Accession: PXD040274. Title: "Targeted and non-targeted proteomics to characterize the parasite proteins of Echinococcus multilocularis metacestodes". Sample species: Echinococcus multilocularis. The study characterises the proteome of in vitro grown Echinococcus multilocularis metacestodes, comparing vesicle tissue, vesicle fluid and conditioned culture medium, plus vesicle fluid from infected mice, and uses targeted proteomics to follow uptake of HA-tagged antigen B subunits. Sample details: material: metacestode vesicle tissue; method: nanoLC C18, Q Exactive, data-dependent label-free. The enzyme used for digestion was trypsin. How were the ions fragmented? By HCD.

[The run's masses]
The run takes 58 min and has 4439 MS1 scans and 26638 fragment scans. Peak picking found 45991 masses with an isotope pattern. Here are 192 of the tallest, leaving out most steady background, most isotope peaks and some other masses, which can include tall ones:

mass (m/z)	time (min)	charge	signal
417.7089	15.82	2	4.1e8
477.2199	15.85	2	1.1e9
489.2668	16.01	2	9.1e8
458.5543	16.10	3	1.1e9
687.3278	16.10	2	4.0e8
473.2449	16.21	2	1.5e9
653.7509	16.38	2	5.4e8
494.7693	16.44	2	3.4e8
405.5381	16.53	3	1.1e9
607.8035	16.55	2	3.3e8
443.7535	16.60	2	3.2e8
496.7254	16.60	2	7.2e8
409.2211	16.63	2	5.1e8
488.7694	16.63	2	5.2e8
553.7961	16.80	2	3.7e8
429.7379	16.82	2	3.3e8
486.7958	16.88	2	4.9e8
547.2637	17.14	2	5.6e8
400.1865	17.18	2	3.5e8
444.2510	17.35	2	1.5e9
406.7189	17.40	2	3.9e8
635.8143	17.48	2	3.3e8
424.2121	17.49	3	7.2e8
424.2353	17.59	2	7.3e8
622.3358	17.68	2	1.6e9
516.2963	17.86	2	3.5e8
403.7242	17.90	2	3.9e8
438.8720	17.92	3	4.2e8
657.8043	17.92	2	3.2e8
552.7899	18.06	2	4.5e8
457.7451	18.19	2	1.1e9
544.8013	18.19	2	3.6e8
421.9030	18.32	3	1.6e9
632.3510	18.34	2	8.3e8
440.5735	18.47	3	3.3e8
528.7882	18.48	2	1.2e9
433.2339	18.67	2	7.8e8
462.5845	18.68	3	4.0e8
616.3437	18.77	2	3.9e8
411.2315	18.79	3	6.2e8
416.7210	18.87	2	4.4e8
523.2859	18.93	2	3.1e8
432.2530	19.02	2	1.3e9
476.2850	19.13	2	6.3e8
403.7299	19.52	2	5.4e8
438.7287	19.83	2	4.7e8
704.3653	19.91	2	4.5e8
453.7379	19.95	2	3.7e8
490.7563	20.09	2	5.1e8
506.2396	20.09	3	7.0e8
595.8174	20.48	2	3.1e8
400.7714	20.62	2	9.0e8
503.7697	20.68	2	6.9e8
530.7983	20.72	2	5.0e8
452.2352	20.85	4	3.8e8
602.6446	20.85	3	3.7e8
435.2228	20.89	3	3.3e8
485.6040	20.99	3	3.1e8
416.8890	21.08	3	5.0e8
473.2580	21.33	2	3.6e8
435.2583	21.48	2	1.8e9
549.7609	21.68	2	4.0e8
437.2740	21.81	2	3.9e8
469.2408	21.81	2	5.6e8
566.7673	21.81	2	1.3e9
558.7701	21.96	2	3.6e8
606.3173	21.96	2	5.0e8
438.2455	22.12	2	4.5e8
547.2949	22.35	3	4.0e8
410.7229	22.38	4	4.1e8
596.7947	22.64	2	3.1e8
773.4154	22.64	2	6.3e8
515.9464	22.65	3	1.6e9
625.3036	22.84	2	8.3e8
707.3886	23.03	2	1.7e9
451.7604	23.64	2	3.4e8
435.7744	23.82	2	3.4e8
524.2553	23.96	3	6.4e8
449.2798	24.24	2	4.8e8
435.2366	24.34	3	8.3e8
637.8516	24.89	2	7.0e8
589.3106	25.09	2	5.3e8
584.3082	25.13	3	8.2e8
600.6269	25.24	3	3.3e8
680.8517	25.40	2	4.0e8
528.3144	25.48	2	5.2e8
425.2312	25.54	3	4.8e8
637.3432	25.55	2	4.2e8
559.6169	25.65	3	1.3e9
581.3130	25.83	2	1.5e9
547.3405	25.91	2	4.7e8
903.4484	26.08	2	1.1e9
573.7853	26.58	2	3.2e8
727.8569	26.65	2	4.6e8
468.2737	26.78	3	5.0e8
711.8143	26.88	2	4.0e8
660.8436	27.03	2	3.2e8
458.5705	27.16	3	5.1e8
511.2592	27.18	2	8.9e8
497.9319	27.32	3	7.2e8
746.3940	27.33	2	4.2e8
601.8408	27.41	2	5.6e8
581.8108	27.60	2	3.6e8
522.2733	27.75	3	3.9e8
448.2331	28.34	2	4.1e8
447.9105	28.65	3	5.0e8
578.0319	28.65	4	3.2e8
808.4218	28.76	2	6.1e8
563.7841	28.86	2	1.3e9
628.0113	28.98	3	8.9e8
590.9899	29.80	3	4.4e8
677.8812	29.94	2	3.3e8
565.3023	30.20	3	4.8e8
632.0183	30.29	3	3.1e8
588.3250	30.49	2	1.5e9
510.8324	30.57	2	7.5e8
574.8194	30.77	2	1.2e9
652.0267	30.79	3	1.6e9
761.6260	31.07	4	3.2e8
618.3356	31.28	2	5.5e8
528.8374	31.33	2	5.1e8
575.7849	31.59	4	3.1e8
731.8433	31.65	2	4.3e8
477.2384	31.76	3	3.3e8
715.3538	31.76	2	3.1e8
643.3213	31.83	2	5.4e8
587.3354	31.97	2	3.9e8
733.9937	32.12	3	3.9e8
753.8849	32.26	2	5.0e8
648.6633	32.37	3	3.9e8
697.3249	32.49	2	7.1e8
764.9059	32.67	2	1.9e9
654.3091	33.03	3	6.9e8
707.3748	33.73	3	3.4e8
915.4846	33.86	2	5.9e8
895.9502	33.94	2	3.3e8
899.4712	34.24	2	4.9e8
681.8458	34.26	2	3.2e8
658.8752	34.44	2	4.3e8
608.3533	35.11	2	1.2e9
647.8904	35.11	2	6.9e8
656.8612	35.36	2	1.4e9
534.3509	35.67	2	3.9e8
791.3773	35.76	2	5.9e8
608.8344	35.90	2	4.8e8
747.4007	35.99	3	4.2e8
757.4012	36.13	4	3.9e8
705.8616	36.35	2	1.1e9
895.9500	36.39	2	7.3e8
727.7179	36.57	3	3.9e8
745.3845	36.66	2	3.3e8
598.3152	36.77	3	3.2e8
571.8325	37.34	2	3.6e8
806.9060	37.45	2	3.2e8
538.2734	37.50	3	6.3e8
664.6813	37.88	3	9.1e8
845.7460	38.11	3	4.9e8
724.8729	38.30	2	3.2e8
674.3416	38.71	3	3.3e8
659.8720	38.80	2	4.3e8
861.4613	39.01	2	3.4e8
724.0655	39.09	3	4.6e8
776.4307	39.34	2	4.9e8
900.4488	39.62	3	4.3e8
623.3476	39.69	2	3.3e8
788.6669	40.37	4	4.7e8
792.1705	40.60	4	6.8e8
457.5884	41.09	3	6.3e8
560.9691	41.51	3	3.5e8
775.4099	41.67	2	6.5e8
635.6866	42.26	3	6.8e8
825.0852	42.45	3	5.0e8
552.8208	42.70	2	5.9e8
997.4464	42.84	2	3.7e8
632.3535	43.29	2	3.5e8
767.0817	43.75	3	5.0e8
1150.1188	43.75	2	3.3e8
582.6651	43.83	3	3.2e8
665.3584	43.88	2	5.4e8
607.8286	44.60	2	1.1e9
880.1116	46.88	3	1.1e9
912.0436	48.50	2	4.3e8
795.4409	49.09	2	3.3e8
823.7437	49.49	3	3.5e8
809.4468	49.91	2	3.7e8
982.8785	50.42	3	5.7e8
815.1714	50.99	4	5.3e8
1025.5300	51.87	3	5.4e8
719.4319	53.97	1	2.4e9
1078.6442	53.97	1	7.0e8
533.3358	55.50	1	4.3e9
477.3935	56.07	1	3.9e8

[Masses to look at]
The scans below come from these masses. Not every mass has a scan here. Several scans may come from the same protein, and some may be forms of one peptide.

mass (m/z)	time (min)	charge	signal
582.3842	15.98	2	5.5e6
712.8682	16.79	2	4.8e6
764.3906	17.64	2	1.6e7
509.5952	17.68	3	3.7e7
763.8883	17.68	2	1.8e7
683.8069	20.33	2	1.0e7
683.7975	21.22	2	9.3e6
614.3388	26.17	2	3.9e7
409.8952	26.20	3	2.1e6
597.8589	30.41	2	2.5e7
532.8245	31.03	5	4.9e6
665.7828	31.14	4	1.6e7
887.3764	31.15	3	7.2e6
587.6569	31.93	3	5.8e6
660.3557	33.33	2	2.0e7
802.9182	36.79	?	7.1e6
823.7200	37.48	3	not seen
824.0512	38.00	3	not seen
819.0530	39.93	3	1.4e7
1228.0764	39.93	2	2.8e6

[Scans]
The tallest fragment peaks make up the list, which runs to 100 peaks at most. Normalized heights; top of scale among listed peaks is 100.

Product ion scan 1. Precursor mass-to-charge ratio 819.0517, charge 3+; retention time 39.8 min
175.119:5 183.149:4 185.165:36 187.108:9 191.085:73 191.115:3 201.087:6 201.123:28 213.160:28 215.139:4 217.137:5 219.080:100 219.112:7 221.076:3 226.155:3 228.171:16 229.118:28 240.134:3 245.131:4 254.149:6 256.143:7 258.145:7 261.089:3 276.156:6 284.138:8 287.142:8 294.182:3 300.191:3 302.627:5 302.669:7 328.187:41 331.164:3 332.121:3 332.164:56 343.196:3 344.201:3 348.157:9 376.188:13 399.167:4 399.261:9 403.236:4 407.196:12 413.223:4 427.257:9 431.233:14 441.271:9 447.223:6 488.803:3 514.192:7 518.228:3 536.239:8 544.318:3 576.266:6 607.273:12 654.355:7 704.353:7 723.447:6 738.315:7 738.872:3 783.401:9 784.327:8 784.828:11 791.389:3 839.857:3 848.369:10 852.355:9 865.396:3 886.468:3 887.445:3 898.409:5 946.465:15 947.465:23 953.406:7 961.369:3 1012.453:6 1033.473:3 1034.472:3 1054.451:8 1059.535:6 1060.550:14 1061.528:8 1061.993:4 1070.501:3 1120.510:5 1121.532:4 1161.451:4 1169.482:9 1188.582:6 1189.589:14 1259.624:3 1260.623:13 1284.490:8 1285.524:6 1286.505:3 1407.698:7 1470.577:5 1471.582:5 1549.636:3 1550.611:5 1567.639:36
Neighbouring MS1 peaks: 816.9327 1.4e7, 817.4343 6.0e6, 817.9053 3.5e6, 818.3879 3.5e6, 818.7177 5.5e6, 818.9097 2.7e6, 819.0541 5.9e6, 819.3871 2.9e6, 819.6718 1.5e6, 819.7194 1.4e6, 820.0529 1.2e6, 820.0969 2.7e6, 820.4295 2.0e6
Peak labels: 276.156 y2 +EK; 407.196 y3 +M; 536.239 y4 +E; 607.273 y5 +A; 738.315 y6 +M; 852.355 y7 +N; 953.406 y8 +T; 1054.451 y9 +T; 1169.482 y10 +D; 1470.577 y12 +WD; 1567.639 y13 +P; 784.327 y13++; 848.369 y14++ +K; 219.080 b2 +SM; 332.164 b3 +I; 431.233 b4 +V; 544.318 b5 +L; 258.145 y2-H2O; 518.228 y4-H2O; 1549.636 y13-H2O; 1550.611 y13-NH3; 839.857 y14-NH3++; 413.223 b4-H2O; 191.085 a2; 403.236 a4; 185.165 int. IV-CO; 201.087 int. AE; 201.123 int. LD-CO; 213.160 int. IV; 217.137 int. MI-CO; 226.155 int. KP; 228.171 int. VK; 229.118 int. LD; 245.131 int. MI; 256.143 int. PW-CO; 261.089 int. EM; 284.138 int. PW; 328.187 int. VLD; 343.196 int. DVK; 344.201 int. MIV; 399.167 int. PWD; 427.257 int. VLDV; 441.271 int. IVLD; 514.192 int. PWDD; 784.828 y13++ isotope; 1471.582 y12 isotope
Peptide: SMIVLDVKPWDDTTNMAEMEK isolated at M+2, probability 0.99
Source protein: Elongation factor 1 delta (EmuJ_000517100, A0A068Y6R4)

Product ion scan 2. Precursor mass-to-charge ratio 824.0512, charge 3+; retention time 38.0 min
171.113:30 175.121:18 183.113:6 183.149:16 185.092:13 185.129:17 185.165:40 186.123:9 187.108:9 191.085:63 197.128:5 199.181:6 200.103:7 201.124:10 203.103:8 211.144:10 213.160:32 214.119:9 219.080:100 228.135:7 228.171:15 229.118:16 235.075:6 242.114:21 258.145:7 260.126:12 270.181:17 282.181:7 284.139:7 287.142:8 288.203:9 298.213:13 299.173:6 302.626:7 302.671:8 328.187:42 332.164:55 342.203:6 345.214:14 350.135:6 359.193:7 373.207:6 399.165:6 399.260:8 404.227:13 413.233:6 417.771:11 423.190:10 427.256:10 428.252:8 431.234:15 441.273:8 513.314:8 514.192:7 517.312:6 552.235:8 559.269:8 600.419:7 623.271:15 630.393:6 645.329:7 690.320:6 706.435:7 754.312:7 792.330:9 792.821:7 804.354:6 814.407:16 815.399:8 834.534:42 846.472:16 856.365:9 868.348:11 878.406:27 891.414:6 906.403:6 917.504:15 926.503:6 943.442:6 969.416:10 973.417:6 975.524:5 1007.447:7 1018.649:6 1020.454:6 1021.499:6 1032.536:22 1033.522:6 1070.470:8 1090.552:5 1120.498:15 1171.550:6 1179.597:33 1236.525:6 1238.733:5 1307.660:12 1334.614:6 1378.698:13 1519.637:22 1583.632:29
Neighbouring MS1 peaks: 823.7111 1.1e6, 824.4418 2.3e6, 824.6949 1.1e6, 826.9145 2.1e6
Peak labels: 423.190 y3 +M[+15.9949]EK; 552.235 y4 +E; 623.271 y5 +A; 754.312 y6 +M; 868.348 y7 +N; 969.416 y8 +T; 1070.470 y9 +T; 1583.632 y13; 792.330 y13++; 856.365 y14++ +K; 219.080 b2 +SM; 332.164 b3 +I; 431.234 b4 +V; 258.145 y2-H2O; 359.193 y3-CH4SO; 559.269 y5-CH4SO; 804.354 y7-CH4SO; 1519.637 y13-CH4SO; 191.085 a2; 328.187 int. VLD; 399.165 int. PWD; 427.256 int. VLDV; 441.273 int. IVLD; 514.192 int. PWDD
Peptide: SMIVLDVKPWDDTTNMAEM[+15.9949]EK isolated at M+1, probability 0.99
Source protein: Elongation factor 1 delta (EmuJ_000517100, A0A068Y6R4)

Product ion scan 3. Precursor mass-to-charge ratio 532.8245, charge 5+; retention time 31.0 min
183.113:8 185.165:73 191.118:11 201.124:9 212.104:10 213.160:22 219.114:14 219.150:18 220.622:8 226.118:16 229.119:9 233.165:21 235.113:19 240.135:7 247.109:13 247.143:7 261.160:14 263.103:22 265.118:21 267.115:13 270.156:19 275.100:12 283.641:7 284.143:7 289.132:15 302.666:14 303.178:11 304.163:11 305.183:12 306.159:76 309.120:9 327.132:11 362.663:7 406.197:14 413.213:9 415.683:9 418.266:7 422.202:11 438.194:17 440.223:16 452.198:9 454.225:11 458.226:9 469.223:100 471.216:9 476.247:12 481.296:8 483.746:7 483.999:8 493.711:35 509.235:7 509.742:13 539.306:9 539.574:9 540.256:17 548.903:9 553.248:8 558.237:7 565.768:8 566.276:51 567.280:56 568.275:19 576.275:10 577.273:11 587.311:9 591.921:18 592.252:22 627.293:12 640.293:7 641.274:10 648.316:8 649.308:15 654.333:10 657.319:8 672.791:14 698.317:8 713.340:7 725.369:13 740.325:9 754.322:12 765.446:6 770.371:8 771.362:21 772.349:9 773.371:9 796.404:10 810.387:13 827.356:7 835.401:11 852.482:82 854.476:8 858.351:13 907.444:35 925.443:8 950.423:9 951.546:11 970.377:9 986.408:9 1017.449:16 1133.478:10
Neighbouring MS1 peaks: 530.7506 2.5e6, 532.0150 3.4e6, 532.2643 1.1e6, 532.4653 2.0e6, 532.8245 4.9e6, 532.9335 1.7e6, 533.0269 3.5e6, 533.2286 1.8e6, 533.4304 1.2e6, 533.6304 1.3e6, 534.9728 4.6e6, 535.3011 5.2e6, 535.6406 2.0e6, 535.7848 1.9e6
Peak labels: 306.159 y2 +MR; 469.223 y3 +Y; 235.113 y3++; 540.256 y4 +A; 627.293 y5 +S; 263.103 b2 +FD; 558.237 b5 +AHS; 858.351 b7 +YH; 986.408 b8 +Q; 493.711 b8++; 1133.478 b9 +F; 672.791 b11++ +PN; 754.322 b12++ +Y; 548.903 b13+++ +H; 591.921 b14+++ +E; 289.132 y2-NH3; 452.198 y3-NH3; 592.252 b14+++ isotope
Peptide: FDAHSYHQFPNYHEMESAYMR, probability 0.90
Source protein: Elongation factor 1 delta (EmuJ_000517100, A0A068Y6R4)
Likely co-fragmented peptide: IVSSFIIGTK (2+), giving 213.160 b2; 305.183 y3; 418.266 y4; 765.446 y7; 852.482 y8; 951.546 y9

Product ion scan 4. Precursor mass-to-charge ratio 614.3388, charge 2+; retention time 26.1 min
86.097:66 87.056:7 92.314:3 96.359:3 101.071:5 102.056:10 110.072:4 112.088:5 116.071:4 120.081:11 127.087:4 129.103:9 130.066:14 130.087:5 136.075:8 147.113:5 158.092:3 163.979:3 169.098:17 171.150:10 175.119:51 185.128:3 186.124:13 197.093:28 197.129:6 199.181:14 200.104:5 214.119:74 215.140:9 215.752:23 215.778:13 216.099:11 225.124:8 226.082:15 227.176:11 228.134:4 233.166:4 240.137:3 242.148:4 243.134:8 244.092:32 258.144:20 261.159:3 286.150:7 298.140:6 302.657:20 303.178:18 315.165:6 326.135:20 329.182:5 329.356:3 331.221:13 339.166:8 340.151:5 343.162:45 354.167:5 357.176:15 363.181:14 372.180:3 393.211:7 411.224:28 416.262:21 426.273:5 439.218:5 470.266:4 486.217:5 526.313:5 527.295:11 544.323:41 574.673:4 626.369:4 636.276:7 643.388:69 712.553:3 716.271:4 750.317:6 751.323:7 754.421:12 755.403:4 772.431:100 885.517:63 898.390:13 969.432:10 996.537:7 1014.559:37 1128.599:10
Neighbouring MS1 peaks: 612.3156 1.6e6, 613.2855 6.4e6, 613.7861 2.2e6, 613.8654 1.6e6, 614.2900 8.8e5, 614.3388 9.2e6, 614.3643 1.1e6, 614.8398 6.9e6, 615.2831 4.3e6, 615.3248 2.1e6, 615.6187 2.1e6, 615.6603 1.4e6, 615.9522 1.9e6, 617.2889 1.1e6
Peak labels: 175.119 y1 +R; 303.178 y2 +Q; 416.262 y3 +I; 544.323 y4 +Q; 643.388 y5 +V; 772.431 y6 +E; 885.517 y7 +L; 1014.559 y8 +E; 1128.599 y9 +N; 214.119 b2 +VN; 343.162 b3 +E; 158.092 y1-NH3; 286.150 y2-NH3; 526.313 y4-H2O; 527.295 y4-NH3; 754.421 y6-H2O; 755.403 y6-NH3; 197.093 b2-NH3; 326.135 b3-NH3; 439.218 b4-NH3; 186.124 a2; 315.165 a3; 215.140 int. EL-CO; 216.099 int. NE-CO; 225.124 int. EL-H2O; 226.082 int. NE-H2O; 228.134 int. VQ; 242.148 int. QI; 243.134 int. EL; 244.092 int. NE; 339.166 int. NEL-H2O; 354.167 int. ELE-H2O; 357.176 int. NEL; 372.180 int. ELE; 486.217 int. NELE; 86.097 immonium L/I; 87.056 immonium N; 101.071 immonium Q; 102.056 immonium E; 112.088 immonium R-NH3
Peptide: VNELEVQIQR, probability 0.99
Source protein: Elongation factor 1 delta (EmuJ_000517100, A0A068Y6R4)
Likely co-fragmented peptide: SGLAFNGTDGMR (2+), giving 258.144 b3; 329.182 b4; 363.181 y3; 636.276 y6; 750.317 y7

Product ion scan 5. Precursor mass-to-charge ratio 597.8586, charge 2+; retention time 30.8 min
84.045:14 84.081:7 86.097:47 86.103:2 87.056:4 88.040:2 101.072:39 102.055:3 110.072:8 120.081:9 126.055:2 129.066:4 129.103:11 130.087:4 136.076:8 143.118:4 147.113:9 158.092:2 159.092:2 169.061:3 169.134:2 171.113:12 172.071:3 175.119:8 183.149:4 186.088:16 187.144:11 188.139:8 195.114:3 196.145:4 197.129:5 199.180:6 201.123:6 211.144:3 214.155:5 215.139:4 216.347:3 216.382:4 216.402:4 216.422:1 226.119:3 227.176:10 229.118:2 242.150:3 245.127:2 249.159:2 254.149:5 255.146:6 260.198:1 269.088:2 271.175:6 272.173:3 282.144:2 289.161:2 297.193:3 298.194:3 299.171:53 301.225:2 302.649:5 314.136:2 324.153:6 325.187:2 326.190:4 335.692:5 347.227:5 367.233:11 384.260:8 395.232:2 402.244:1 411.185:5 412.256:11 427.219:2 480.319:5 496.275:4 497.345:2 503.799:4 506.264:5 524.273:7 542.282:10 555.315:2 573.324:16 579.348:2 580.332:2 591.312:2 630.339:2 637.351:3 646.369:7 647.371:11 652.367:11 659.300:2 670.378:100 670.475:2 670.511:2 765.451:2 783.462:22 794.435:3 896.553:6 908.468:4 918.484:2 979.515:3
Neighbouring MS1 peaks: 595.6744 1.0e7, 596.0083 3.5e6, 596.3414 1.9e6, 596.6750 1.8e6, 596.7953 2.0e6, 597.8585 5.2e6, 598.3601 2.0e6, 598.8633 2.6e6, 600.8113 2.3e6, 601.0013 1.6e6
Peak labels: 147.113 y1 +K; 260.198 y2 +L; 347.227 y3 +S; 573.324 y5 +PE; 670.378 y6 +P; 335.692 y6++; 783.462 y7 +L; 896.553 y8 +I; 171.113 b2 +LG; 299.171 b3 +Q; 412.256 b4 +I; 129.103 y1-H2O; 130.087 y1-NH3; 555.315 y5-H2O; 652.367 y6-H2O; 765.451 y7-H2O; 503.799 y9-H2O++; 282.144 b3-NH3; 395.232 b4-NH3; 143.118 a2; 271.175 a3; 384.260 a4; 158.092 int. GQ-CO; 183.149 int. LP-CO; 186.088 int. GQ; 195.114 int. PP; 199.180 int. IL-CO; 201.123 int. SL; 211.144 int. LP; 214.155 int. QI-CO; 227.176 int. IL; 242.150 int. QI; 314.136 int. PES; 324.153 int. PPE; 411.185 int. PPES; 427.219 int. PESL; 524.273 int. PPESL; 84.045 immonium E-H2O; 84.081 immonium K-NH3; 86.097 immonium L/I; 101.072 immonium Q; 102.055 immonium E
Peptide: LGQILPPESLK, probability 0.99
Source protein: Elongation factor 1 delta (EmuJ_000517100, A0A068Y6R4)

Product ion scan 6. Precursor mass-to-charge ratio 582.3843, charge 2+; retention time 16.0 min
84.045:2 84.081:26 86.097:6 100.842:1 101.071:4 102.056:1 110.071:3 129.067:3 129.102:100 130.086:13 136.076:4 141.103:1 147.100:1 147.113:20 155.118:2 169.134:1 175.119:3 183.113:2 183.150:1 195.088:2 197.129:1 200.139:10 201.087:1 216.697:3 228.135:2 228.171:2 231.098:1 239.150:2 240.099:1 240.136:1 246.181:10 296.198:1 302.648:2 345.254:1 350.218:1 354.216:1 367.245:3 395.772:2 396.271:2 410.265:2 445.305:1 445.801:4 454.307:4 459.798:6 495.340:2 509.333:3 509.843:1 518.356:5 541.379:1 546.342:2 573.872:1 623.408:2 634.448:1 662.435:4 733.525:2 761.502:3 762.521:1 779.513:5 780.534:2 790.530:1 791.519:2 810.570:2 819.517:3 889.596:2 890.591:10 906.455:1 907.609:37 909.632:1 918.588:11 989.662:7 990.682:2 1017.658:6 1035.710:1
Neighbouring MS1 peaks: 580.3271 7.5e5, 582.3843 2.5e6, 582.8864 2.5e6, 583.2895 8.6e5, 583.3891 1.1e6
Peak labels: 147.113 y1 +K; 246.181 y2 +V; 345.254 y3 +V; 541.379 y5 +PV; 810.570 y7 +IR; 907.609 y8 +P; 454.307 y8++; 1035.710 y9 +K; 518.356 y9++; 129.067 b2 +GA; 354.216 b4 +KP; 623.408 b6 +IR; 819.517 b8 +PV; 410.265 b8++; 918.588 b9 +V; 459.798 b9++; 1017.658 b10 +V; 509.333 b10++; 129.102 y1-H2O; 130.086 y1-NH3; 228.171 y2-H2O; 890.591 y8-NH3; 445.801 y8-NH3++; 509.843 y9-NH3++; 239.150 b3-H2O; 240.136 b3-NH3; 101.071 a2; 989.662 a10; 573.872 p-NH3++; 169.134 int. PV-CO; 197.129 int. PV; 200.139 int. AK; 296.198 int. PVV; 367.245 int. PIR; 495.340 int. KPIR; 662.435 int. PIRPVV; 84.081 immonium K-NH3; 86.097 immonium L/I
Peptide: GAKPIRPVVVK, probability 0.99
Source protein: Elongation factor 1 delta (EmuJ_000517100, A0A068Y6R4)

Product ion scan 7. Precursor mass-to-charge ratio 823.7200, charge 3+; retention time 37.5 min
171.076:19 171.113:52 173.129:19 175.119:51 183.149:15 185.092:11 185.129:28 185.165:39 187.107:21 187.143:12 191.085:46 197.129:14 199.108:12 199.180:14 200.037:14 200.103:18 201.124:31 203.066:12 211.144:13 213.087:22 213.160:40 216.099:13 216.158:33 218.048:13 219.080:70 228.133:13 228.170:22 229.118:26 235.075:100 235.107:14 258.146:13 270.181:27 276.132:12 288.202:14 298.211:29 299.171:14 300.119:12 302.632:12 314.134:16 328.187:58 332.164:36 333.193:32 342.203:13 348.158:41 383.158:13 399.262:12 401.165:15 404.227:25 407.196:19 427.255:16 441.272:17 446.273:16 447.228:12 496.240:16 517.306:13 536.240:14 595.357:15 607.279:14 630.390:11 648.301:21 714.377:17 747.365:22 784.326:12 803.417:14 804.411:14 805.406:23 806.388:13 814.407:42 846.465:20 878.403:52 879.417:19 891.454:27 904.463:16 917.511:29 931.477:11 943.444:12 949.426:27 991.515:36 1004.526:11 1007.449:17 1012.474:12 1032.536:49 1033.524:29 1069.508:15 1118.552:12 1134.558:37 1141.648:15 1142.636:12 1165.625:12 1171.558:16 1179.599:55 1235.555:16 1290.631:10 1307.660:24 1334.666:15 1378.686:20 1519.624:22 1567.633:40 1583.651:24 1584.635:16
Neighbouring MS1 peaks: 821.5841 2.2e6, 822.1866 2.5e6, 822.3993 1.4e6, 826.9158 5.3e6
Peak labels: 407.196 y3 +MEK; 536.240 y4 +E; 607.279 y5 +A; 1567.633 y13; 784.326 y13++; 235.075 b2 +SM[+15.9949]; 348.158 b3 +I; 447.228 b4 +V; 258.146 y2-H2O; 171.076 b2-CH4SO
Peptide: SM[+15.9949]IVLDVKPWDDTTNMAEMEK, probability 0.90
Source protein: Elongation factor 1 delta (EmuJ_000517100, A0A068Y6R4)
Likely co-fragmented peptide: TPDSLTETNGWIWK (2+), giving 199.108 b2; 314.134 b3; 333.193 y2; 401.165 b4; 803.417 y6; 904.463 y7; 1134.558 y9

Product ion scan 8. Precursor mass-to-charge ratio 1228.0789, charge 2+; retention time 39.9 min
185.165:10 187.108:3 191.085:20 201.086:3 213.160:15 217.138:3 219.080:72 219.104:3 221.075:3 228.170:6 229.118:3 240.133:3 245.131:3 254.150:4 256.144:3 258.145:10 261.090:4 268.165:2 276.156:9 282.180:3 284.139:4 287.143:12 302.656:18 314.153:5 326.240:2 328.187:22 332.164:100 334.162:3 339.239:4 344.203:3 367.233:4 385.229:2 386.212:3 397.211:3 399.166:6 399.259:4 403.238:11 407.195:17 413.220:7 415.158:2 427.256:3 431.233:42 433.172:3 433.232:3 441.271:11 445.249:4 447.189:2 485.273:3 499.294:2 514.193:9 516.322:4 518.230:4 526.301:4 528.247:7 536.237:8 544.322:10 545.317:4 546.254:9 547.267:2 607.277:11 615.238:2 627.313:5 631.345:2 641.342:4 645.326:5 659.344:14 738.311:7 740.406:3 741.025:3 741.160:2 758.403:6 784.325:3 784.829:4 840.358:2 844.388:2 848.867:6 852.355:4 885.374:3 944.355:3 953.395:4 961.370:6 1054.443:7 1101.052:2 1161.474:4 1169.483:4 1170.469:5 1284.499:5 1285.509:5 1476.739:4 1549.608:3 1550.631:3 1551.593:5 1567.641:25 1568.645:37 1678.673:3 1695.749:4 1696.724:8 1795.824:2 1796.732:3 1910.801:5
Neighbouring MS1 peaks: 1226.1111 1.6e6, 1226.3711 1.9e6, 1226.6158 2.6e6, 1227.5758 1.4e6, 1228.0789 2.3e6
Peak labels: 276.156 y2 +EK; 407.195 y3 +M; 536.237 y4 +E; 607.277 y5 +A; 738.311 y6 +M; 852.355 y7 +N; 953.395 y8 +T; 1054.443 y9 +T; 1169.483 y10 +D; 1284.499 y11 +D; 1567.641 y13 +PW; 784.325 y13++; 1695.749 y14 +K; 219.080 b2 +SM; 332.164 b3 +I; 431.233 b4 +V; 544.322 b5 +L; 659.344 b6 +D; 758.403 b7 +V; 258.145 y2-H2O; 518.230 y4-H2O; 1549.608 y13-H2O; 1550.631 y13-NH3; 314.153 b3-H2O; 413.220 b4-H2O; 526.301 b5-H2O; 641.342 b6-H2O; 740.406 b7-H2O; 191.085 a2; 403.238 a4; 516.322 a5; 631.345 a6; 185.165 int. IV-CO; 201.086 int. AE; 213.160 int. IV; 217.138 int. MI-CO; 228.170 int. VK; 229.118 int. LD; 245.131 int. MI; 256.144 int. PW-CO; 261.090 int. EM; 284.139 int. PW; 328.187 int. VLD; 344.203 int. MIV; 399.166 int. PWD; 427.256 int. VLDV; 441.271 int. IVLD; 514.193 int. PWDD; 615.238 int. PWDDT; 784.829 y13++ isotope; 1285.509 y11 isotope; 1568.645 y13 isotope
Peptide: SMIVLDVKPWDDTTNMAEMEK isolated at M+2, probability 0.99
Source protein: Elongation factor 1 delta (EmuJ_000517100, A0A068Y6R4)

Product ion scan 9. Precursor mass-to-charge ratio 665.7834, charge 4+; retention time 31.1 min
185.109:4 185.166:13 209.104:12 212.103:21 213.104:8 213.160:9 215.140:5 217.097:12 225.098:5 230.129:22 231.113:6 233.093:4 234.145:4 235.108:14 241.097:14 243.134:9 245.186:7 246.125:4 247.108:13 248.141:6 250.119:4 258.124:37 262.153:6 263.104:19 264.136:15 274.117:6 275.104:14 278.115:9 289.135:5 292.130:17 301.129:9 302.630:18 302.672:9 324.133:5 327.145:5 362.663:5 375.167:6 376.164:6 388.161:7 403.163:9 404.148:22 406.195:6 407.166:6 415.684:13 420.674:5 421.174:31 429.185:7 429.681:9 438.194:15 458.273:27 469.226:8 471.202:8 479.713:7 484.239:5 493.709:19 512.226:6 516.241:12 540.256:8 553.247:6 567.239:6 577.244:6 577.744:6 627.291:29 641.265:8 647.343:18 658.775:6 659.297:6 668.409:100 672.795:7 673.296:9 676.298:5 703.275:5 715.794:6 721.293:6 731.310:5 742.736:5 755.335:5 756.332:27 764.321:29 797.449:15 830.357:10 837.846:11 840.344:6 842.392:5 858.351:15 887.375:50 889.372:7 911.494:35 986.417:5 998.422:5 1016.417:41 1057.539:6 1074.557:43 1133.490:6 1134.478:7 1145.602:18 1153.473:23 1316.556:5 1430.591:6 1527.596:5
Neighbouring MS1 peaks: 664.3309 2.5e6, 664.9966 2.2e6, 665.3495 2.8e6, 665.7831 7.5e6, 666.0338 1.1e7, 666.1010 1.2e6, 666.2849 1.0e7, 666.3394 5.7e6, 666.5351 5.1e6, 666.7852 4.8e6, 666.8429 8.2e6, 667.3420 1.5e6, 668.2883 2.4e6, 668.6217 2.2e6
The same neutral mass as scan 3, in a different charge state and at about the same time. The peaks in common include that scan's b7, b8, b8++, b9, b11++, y3, y4 and y5.
Peak labels: 469.226 y3 +YMR; 540.256 y4 +A; 627.291 y5 +S; 756.332 y6 +E; 887.375 y7 +M; 1016.417 y8 +E; 1153.473 y9 +H; 577.244 y9++; 1316.556 y10 +Y; 658.775 y10++; 1430.591 y11 +N; 715.794 y11++; 764.321 y12++ +P; 837.846 y13++ +F; 263.104 b2 +FD; 471.202 b4 +AH; 721.293 b6 +SY; 858.351 b7 +H; 429.681 b7++; 986.417 b8 +Q; 493.709 b8++; 1133.490 b9 +F; 567.239 b9++; 672.795 b11++ +PN; 731.310 b18+++; 289.135 y2-NH3; 998.422 y8-H2O; 703.275 b6-H2O; 840.344 b7-H2O; 420.674 b7-H2O++; 235.108 a2; 830.357 a7; 375.167 int. PNY; 388.161 int. HSY; 429.185 int. YHQ; 512.226 int. PNYH; 641.265 int. PNYHE; 577.744 y9++ isotope; 673.296 b11++ isotope
Peptide: FDAHSYHQFPNYHEMESAYMR, probability 0.99
Source protein: Elongation factor 1 delta (EmuJ_000517100, A0A068Y6R4)
Likely co-fragmented peptide: WAYNEPLPVSR (2+), giving 258.124 b2; 262.153 y2; 458.273 y4; 668.409 y6; 797.449 y7; 911.494 y8; 1074.557 y9; 1145.602 y10

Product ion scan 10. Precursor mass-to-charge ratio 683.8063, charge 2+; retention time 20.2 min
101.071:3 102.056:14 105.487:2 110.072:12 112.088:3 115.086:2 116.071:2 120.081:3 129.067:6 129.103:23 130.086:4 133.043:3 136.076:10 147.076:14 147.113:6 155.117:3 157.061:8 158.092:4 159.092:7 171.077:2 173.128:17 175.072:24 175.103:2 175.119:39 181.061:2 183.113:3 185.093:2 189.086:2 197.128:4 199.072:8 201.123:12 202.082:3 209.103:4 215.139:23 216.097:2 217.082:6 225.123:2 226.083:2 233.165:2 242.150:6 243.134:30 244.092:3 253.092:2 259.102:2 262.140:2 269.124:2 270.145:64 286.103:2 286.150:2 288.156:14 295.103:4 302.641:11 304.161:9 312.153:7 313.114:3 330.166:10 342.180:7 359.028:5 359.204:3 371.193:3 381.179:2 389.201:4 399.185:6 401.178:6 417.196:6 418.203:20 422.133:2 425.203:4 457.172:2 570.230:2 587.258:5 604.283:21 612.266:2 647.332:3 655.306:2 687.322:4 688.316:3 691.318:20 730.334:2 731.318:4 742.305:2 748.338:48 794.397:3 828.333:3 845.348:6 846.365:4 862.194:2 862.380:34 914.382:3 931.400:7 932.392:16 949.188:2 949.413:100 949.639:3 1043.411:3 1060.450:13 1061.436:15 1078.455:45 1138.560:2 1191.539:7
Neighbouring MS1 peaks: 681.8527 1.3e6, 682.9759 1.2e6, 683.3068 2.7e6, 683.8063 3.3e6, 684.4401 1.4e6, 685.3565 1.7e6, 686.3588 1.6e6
Peak labels: 175.119 y1 +R; 304.161 y2 +E; 418.203 y3 +N; 604.283 y4 +W; 691.318 y5 +S; 748.338 y6 +G; 862.380 y7 +N; 949.413 y8 +S; 1078.455 y9 +E; 1191.539 y10 +L; 175.072 b2 +SS; 288.156 b3 +L; 417.196 b4 +E; 158.092 y1-NH3; 286.150 y2-H2O; 401.178 y3-NH3; 587.258 y4-NH3; 730.334 y6-H2O; 731.318 y6-NH3; 845.348 y7-NH3; 931.400 y8-H2O; 932.392 y8-NH3; 1060.450 y9-H2O; 1061.436 y9-NH3; 157.061 b2-H2O; 270.145 b3-H2O; 399.185 b4-H2O; 147.076 a2; 389.201 a4; 173.128 int. SL-CO; 183.113 int. SL-H2O; 189.086 int. ES-CO; 199.072 int. ES-H2O; 201.123 int. SL; 202.082 int. SN; 215.139 int. LE-CO; 216.097 int. NE-CO; 217.082 int. ES; 225.123 int. LE-H2O; 226.083 int. NE-H2O; 243.134 int. LE; 244.092 int. NE; 259.102 int. SNG; 312.153 int. SLE-H2O; 330.166 int. SLE; 102.056 immonium E; 112.088 immonium R-NH3; 159.092 immonium W
Peptide: SSLESNGSWNER isolated at M+1, probability 0.99
Source protein: Elongation factor 1 delta (EmuJ_000517100, A0A068Y6R4)

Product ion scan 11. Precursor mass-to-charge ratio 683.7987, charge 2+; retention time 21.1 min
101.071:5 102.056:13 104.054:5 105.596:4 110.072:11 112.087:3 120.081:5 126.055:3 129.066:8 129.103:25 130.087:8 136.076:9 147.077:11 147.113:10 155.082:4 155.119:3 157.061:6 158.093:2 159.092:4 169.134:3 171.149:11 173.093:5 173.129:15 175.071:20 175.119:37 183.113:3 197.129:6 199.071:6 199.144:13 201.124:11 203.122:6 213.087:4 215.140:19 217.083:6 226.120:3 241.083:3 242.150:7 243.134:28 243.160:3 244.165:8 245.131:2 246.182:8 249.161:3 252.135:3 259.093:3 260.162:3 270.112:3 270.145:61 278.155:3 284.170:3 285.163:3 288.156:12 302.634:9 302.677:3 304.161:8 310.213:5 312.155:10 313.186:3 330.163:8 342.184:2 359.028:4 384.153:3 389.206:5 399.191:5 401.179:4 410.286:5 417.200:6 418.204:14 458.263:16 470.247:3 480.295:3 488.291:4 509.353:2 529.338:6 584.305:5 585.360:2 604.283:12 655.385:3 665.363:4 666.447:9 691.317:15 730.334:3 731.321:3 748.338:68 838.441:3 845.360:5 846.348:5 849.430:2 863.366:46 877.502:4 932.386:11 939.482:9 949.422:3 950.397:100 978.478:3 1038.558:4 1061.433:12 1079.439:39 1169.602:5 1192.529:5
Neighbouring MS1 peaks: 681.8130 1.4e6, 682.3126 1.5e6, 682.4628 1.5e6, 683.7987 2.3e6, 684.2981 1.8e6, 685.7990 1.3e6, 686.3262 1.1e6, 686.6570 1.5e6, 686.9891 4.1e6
Peak labels: 175.119 y1 +R; 304.161 y2 +E; 418.204 y3 +N; 604.283 y4 +W; 691.317 y5 +S; 748.338 y6 +G; 863.366 y7 +N[+0.9840]; 950.397 y8 +S; 1079.439 y9 +E; 1192.529 y10 +L; 175.071 b2 +SS; 288.156 b3 +L; 417.200 b4 +E; 158.093 y1-NH3; 401.179 y3-NH3; 730.334 y6-H2O; 845.360 y7-H2O; 932.386 y8-H2O; 1061.433 y9-H2O; 157.061 b2-H2O; 270.145 b3-H2O; 399.191 b4-H2O; 147.077 a2; 260.162 a3; 389.206 a4; 173.129 int. SL-CO; 183.113 int. SL-H2O; 199.071 int. ES-H2O; 201.124 int. SL; 215.140 int. LE-CO; 217.083 int. ES; 243.134 int. LE; 312.155 int. SLE-H2O; 330.163 int. SLE; 102.056 immonium E; 112.087 immonium R-NH3; 159.092 immonium W
Peptide: SSLESN[+0.9840]GSWNER, probability 0.99
Source protein: Elongation factor 1 delta (EmuJ_000517100, A0A068Y6R4)

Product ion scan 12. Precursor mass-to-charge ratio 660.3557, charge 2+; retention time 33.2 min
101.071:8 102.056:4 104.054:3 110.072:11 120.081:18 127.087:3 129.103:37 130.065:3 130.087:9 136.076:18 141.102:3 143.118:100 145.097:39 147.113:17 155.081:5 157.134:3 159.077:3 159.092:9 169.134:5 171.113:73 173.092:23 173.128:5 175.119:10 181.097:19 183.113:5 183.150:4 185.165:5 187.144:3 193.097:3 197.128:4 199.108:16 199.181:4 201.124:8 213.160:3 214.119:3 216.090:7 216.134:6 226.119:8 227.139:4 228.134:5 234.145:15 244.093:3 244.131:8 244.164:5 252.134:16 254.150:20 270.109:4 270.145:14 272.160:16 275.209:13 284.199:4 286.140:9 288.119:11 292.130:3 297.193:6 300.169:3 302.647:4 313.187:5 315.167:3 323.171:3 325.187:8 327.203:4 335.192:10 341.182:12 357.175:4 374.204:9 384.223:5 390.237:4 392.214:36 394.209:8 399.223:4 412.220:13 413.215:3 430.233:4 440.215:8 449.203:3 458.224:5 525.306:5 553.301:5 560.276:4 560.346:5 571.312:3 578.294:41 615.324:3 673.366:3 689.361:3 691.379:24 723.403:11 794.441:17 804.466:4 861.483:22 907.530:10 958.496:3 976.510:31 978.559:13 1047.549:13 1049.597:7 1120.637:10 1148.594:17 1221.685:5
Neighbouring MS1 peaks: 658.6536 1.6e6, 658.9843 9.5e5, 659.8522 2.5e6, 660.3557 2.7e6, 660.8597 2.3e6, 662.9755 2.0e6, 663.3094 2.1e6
Peak labels: 147.113 y1 +K; 234.145 y2 +S; 335.192 y3 +T; 392.214 y4 +G; 578.294 y5 +W; 691.379 y6 +L; 804.466 y7 +L; 861.483 y8 +G; 976.510 y9 +D; 1047.549 y10 +A; 1148.594 y11 +T; 171.113 b2 +AV; 272.160 b3 +T; 458.224 b5 +AD; 129.103 y1-H2O; 130.087 y1-NH3; 216.134 y2-H2O; 374.204 y4-H2O; 673.366 y6-H2O; 958.496 y9-H2O; 254.150 b3-H2O; 325.187 b4-H2O; 440.215 b5-H2O; 723.403 b8-H2O; 143.118 a2; 244.164 a3; 430.233 a5; 145.097 int. TA-CO; 155.081 int. TA-H2O; 159.077 int. GT; 173.092 int. TA; 173.128 int. VT-CO; 183.113 int. VT-H2O; 201.124 int. VT; 244.093 int. ADG; 270.109 int. TAD-H2O; 284.199 int. GLL; 286.140 int. DGL; 288.119 int. TAD; 300.169 int. LW; 357.175 int. ADGL; 399.223 int. DGLL; 159.092 immonium W
Peptide: AVTADGLLWGTSK isolated at M+1, probability 0.99
Source protein: Elongation factor 1 delta (EmuJ_000517100, A0A068Y6R4)

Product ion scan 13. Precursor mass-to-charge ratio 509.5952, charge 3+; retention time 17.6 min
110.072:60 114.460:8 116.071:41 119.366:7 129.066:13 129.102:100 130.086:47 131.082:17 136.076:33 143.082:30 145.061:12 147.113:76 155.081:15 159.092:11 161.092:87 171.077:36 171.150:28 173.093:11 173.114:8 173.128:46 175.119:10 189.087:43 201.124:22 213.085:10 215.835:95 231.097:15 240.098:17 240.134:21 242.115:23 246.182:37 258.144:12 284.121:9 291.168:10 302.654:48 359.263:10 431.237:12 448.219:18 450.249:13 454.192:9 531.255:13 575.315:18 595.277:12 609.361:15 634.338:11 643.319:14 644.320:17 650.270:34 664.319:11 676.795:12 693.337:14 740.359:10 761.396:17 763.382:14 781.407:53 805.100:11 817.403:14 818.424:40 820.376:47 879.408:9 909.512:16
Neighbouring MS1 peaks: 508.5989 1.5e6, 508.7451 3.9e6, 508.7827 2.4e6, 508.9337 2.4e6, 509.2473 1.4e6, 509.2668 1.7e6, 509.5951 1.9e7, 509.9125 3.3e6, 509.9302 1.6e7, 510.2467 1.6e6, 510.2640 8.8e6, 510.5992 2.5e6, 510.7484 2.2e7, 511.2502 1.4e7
Peak labels: 147.113 y1 +K; 246.182 y2 +V; 359.263 y3 +L; 609.361 y5 +SY; 781.407 y7 +GD; 909.512 y8 +K; 634.338 y11++ +TEQ; 189.087 b2 +TS; 129.102 y1-H2O; 130.086 y1-NH3; 171.077 b2-H2O; 242.115 b3-H2O; 161.092 a2; 136.076 immonium Y
Peptide: TSATEQKGDSYLVK, probability 0.99
Source protein: Elongation factor 1 delta (EmuJ_000517100, A0A068Y6R4)

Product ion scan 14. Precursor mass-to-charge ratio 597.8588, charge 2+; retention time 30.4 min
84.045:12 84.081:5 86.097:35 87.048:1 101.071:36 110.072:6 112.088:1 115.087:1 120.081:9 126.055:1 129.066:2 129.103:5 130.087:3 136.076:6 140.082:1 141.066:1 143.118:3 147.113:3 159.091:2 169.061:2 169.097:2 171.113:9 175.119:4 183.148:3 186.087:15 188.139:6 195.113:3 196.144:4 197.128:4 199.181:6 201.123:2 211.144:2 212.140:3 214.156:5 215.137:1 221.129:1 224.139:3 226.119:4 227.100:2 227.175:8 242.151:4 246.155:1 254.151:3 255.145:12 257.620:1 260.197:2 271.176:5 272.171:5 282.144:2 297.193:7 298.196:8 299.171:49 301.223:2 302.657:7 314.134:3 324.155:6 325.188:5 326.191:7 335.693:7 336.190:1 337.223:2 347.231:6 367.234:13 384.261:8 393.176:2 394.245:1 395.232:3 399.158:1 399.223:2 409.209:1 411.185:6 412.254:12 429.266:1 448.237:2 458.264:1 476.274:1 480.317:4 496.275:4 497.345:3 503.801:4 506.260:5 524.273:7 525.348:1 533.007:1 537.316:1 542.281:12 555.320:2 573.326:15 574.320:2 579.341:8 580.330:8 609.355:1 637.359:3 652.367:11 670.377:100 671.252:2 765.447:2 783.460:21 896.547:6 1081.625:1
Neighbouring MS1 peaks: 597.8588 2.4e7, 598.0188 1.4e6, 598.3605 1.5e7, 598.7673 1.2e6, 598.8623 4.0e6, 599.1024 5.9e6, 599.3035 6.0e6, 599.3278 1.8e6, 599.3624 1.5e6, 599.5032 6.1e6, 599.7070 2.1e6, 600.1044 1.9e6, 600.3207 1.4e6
Same precursor as scan 5 and at about the same time. The peaks in common include that scan's y1, y2, y3, y5, y6, y6++, y7 and y8.
Peak labels: 147.113 y1 +K; 260.197 y2 +L; 347.231 y3 +S; 476.274 y4 +E; 573.326 y5 +P; 670.377 y6 +P; 335.693 y6++; 783.460 y7 +L; 896.547 y8 +I; 1081.625 y10 +GQ; 171.113 b2 +LG; 299.171 b3 +Q; 412.254 b4 +I; 129.103 y1-H2O; 130.087 y1-NH3; 458.264 y4-H2O; 555.320 y5-H2O; 652.367 y6-H2O; 765.447 y7-H2O; 503.801 y9-H2O++; 282.144 b3-NH3; 394.245 b4-H2O; 395.232 b4-NH3; 143.118 a2; 271.176 a3; 384.261 a4; 183.148 int. LP-CO; 186.087 int. GQ; 195.113 int. PP; 199.181 int. IL-CO; 201.123 int. SL; 211.144 int. LP; 214.156 int. QI-CO; 227.175 int. IL; 242.151 int. QI; 314.134 int. PES; 324.155 int. PPE; 411.185 int. PPES; 524.273 int. PPESL; 84.045 immonium E-H2O; 84.081 immonium K-NH3; 86.097 immonium L/I; 101.071 immonium Q
Peptide: LGQILPPESLK, probability 0.99
Source protein: Elongation factor 1 delta (EmuJ_000517100, A0A068Y6R4)

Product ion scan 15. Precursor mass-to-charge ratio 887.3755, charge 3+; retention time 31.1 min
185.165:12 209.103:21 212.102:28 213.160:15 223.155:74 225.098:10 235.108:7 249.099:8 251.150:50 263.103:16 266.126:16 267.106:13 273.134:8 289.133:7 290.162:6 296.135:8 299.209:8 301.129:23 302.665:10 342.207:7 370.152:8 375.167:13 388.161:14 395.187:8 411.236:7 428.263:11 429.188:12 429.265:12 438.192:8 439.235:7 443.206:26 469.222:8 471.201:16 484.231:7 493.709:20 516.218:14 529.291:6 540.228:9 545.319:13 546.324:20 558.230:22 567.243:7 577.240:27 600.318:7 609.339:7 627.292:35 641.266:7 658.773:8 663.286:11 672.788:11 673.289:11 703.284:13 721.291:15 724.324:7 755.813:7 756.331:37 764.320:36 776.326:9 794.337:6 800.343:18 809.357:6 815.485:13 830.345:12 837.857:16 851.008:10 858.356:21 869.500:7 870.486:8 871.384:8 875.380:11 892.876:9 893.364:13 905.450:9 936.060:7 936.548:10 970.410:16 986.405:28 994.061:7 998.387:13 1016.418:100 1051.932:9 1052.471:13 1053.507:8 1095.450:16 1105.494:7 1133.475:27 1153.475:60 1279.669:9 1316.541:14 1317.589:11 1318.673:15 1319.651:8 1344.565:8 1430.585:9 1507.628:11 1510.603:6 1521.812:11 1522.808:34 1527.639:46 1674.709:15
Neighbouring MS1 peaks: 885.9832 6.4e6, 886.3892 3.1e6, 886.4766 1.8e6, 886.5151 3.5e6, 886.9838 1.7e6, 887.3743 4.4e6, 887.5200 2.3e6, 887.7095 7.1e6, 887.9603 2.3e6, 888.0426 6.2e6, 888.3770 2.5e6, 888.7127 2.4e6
The same neutral mass as scan 9, in a different charge state and at about the same time. Recurring here: scan 9's y8, y9, y9++, y10, y10++, y11, y12++ and y13++.
Peak labels: 469.222 y3 +YMR; 627.292 y5 +SA; 756.331 y6 +E; 1016.418 y8 +EM; 1153.475 y9 +H; 577.240 y9++; 1316.541 y10 +Y; 658.773 y10++; 1430.585 y11 +N; 1527.639 y12 +P; 764.320 y12++; 1674.709 y13 +F; 837.857 y13++; 970.410 y15++ +HQ; 1051.932 y16++ +Y; 1095.450 y17++ +S; 776.326 y18+++ +H; 263.103 b2 +FD; 471.201 b4 +AH; 558.230 b5 +S; 721.291 b6 +Y; 858.356 b7 +H; 986.405 b8 +Q; 493.709 b8++; 1133.475 b9 +F; 567.243 b9++; 1344.565 b11 +PN; 672.788 b11++; 1507.628 b12 +Y; 289.133 y2-NH3; 370.152 y6-NH3++; 1510.603 y12-NH3; 755.813 y12-NH3++; 892.876 y14-H2O++; 893.364 y14-NH3++; 540.228 b5-H2O; 703.284 b6-H2O; 235.108 a2; 443.206 a4; 209.103 int. AH; 212.102 int. PN; 225.098 int. HS; 249.099 int. HE-H2O; 266.126 int. HQ; 267.106 int. HE; 273.134 int. YH-CO; 296.135 int. AHS; 301.129 int. YH; 375.167 int. PNY; 388.161 int. HSY; 429.188 int. YHQ; 516.218 int. SYHQ; 641.266 int. PNYHE; 673.289 b11++ isotope
Peptide: FDAHSYHQFPNYHEMESAYMR, probability 0.99
Source protein: Elongation factor 1 delta (EmuJ_000517100, A0A068Y6R4)

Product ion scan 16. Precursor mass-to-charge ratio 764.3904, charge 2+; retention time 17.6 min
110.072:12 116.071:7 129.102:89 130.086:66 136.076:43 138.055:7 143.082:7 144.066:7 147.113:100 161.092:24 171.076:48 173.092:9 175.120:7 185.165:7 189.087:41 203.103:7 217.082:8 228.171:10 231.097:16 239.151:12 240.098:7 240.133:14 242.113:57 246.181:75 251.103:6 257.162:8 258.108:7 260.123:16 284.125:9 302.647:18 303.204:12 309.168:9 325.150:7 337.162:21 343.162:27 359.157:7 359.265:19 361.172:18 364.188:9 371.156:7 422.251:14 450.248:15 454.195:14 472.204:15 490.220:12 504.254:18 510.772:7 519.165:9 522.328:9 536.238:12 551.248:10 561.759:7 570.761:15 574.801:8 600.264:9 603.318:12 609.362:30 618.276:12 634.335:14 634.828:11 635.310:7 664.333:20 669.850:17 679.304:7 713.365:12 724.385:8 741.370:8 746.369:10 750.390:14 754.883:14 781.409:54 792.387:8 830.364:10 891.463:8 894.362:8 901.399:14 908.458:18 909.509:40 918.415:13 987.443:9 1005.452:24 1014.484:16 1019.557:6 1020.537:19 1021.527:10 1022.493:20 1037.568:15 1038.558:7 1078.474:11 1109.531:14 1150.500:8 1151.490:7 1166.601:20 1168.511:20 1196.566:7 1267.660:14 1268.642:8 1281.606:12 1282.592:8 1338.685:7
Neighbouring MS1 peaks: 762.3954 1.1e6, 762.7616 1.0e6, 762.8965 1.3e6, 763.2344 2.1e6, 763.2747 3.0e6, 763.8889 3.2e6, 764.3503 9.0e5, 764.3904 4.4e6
Peak labels: 147.113 y1 +K; 246.181 y2 +V; 359.265 y3 +L; 522.328 y4 +Y; 609.362 y5 +S; 724.385 y6 +D; 781.409 y7 +G; 909.509 y8 +K; 1037.568 y9 +Q; 1166.601 y10 +E; 1267.660 y11 +T; 634.335 y11++; 1338.685 y12 +A; 669.850 y12++; 713.365 y13++ +S; 189.087 b2 +TS; 260.123 b3 +A; 361.172 b4 +T; 490.220 b5 +E; 618.276 b6 +Q; 746.369 b7 +K; 918.415 b9 +GD; 1005.452 b10 +S; 1168.511 b11 +Y; 1281.606 b12 +L; 129.102 y1-H2O; 130.086 y1-NH3; 228.171 y2-H2O; 1019.557 y9-H2O; 1020.537 y9-NH3; 510.772 y9-NH3++; 574.801 y10-H2O++; 171.076 b2-H2O; 242.113 b3-H2O; 343.162 b4-H2O; 472.204 b5-H2O; 600.264 b6-H2O; 901.399 b9-NH3; 987.443 b10-H2O; 1150.500 b11-H2O; 1151.490 b11-NH3; 161.092 a2; 754.883 p-H2O++; 173.092 int. AT; 203.103 int. TE-CO; 231.097 int. TE; 240.098 int. EQ-H2O; 251.103 int. SY; 257.162 int. QK; 258.108 int. EQ; 359.157 int. TEQ; 364.188 int. SYL; 136.076 immonium Y
Peptide: TSATEQKGDSYLVK isolated at M+1, probability 0.99
Source protein: Elongation factor 1 delta (EmuJ_000517100, A0A068Y6R4)

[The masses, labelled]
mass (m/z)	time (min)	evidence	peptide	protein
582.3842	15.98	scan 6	GAKPIRPVVVK	Elongation factor 1 delta (A0A068Y6R4)
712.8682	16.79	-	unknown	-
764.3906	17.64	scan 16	TSATEQKGDSYLVK isolated at M+1	Elongation factor 1 delta (A0A068Y6R4)
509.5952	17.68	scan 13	TSATEQKGDSYLVK	Elongation factor 1 delta (A0A068Y6R4)
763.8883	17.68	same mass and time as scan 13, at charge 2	TSATEQKGDSYLVK	Elongation factor 1 delta (A0A068Y6R4)
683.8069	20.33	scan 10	SSLESNGSWNER isolated at M+1	Elongation factor 1 delta (A0A068Y6R4)
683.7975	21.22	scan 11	SSLESN[+0.9840]GSWNER	Elongation factor 1 delta (A0A068Y6R4)
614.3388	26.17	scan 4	VNELEVQIQR	Elongation factor 1 delta (A0A068Y6R4)
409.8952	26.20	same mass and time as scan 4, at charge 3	VNELEVQIQR	Elongation factor 1 delta (A0A068Y6R4)
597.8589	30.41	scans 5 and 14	LGQILPPESLK	Elongation factor 1 delta (A0A068Y6R4)
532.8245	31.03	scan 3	FDAHSYHQFPNYHEMESAYMR	Elongation factor 1 delta (A0A068Y6R4)
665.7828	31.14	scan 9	FDAHSYHQFPNYHEMESAYMR	Elongation factor 1 delta (A0A068Y6R4)
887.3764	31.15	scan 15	FDAHSYHQFPNYHEMESAYMR	Elongation factor 1 delta (A0A068Y6R4)
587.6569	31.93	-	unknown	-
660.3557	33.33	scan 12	AVTADGLLWGTSK isolated at M+1	Elongation factor 1 delta (A0A068Y6R4)
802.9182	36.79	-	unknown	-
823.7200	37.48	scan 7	SM[+15.9949]IVLDVKPWDDTTNMAEMEK	Elongation factor 1 delta (A0A068Y6R4)
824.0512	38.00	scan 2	SMIVLDVKPWDDTTNMAEM[+15.9949]EK isolated at M+1	Elongation factor 1 delta (A0A068Y6R4)
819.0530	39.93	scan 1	SMIVLDVKPWDDTTNMAEMEK isolated at M+2	Elongation factor 1 delta (A0A068Y6R4)
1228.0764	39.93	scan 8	SMIVLDVKPWDDTTNMAEMEK isolated at M+2	Elongation factor 1 delta (A0A068Y6R4)

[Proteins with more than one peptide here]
- Scans 1, 2, 3, 4, 5, 6, 7, 8, 9, 10, 11, 12, 13, 14, 15 and 16: 8 peptides of Elongation factor 1 delta (EmuJ_000517100, A0A068Y6R4). These scans cover residues 7-27, 36-49, 60-71, 86-117, 165-185 and 189-201 of its 250 residues.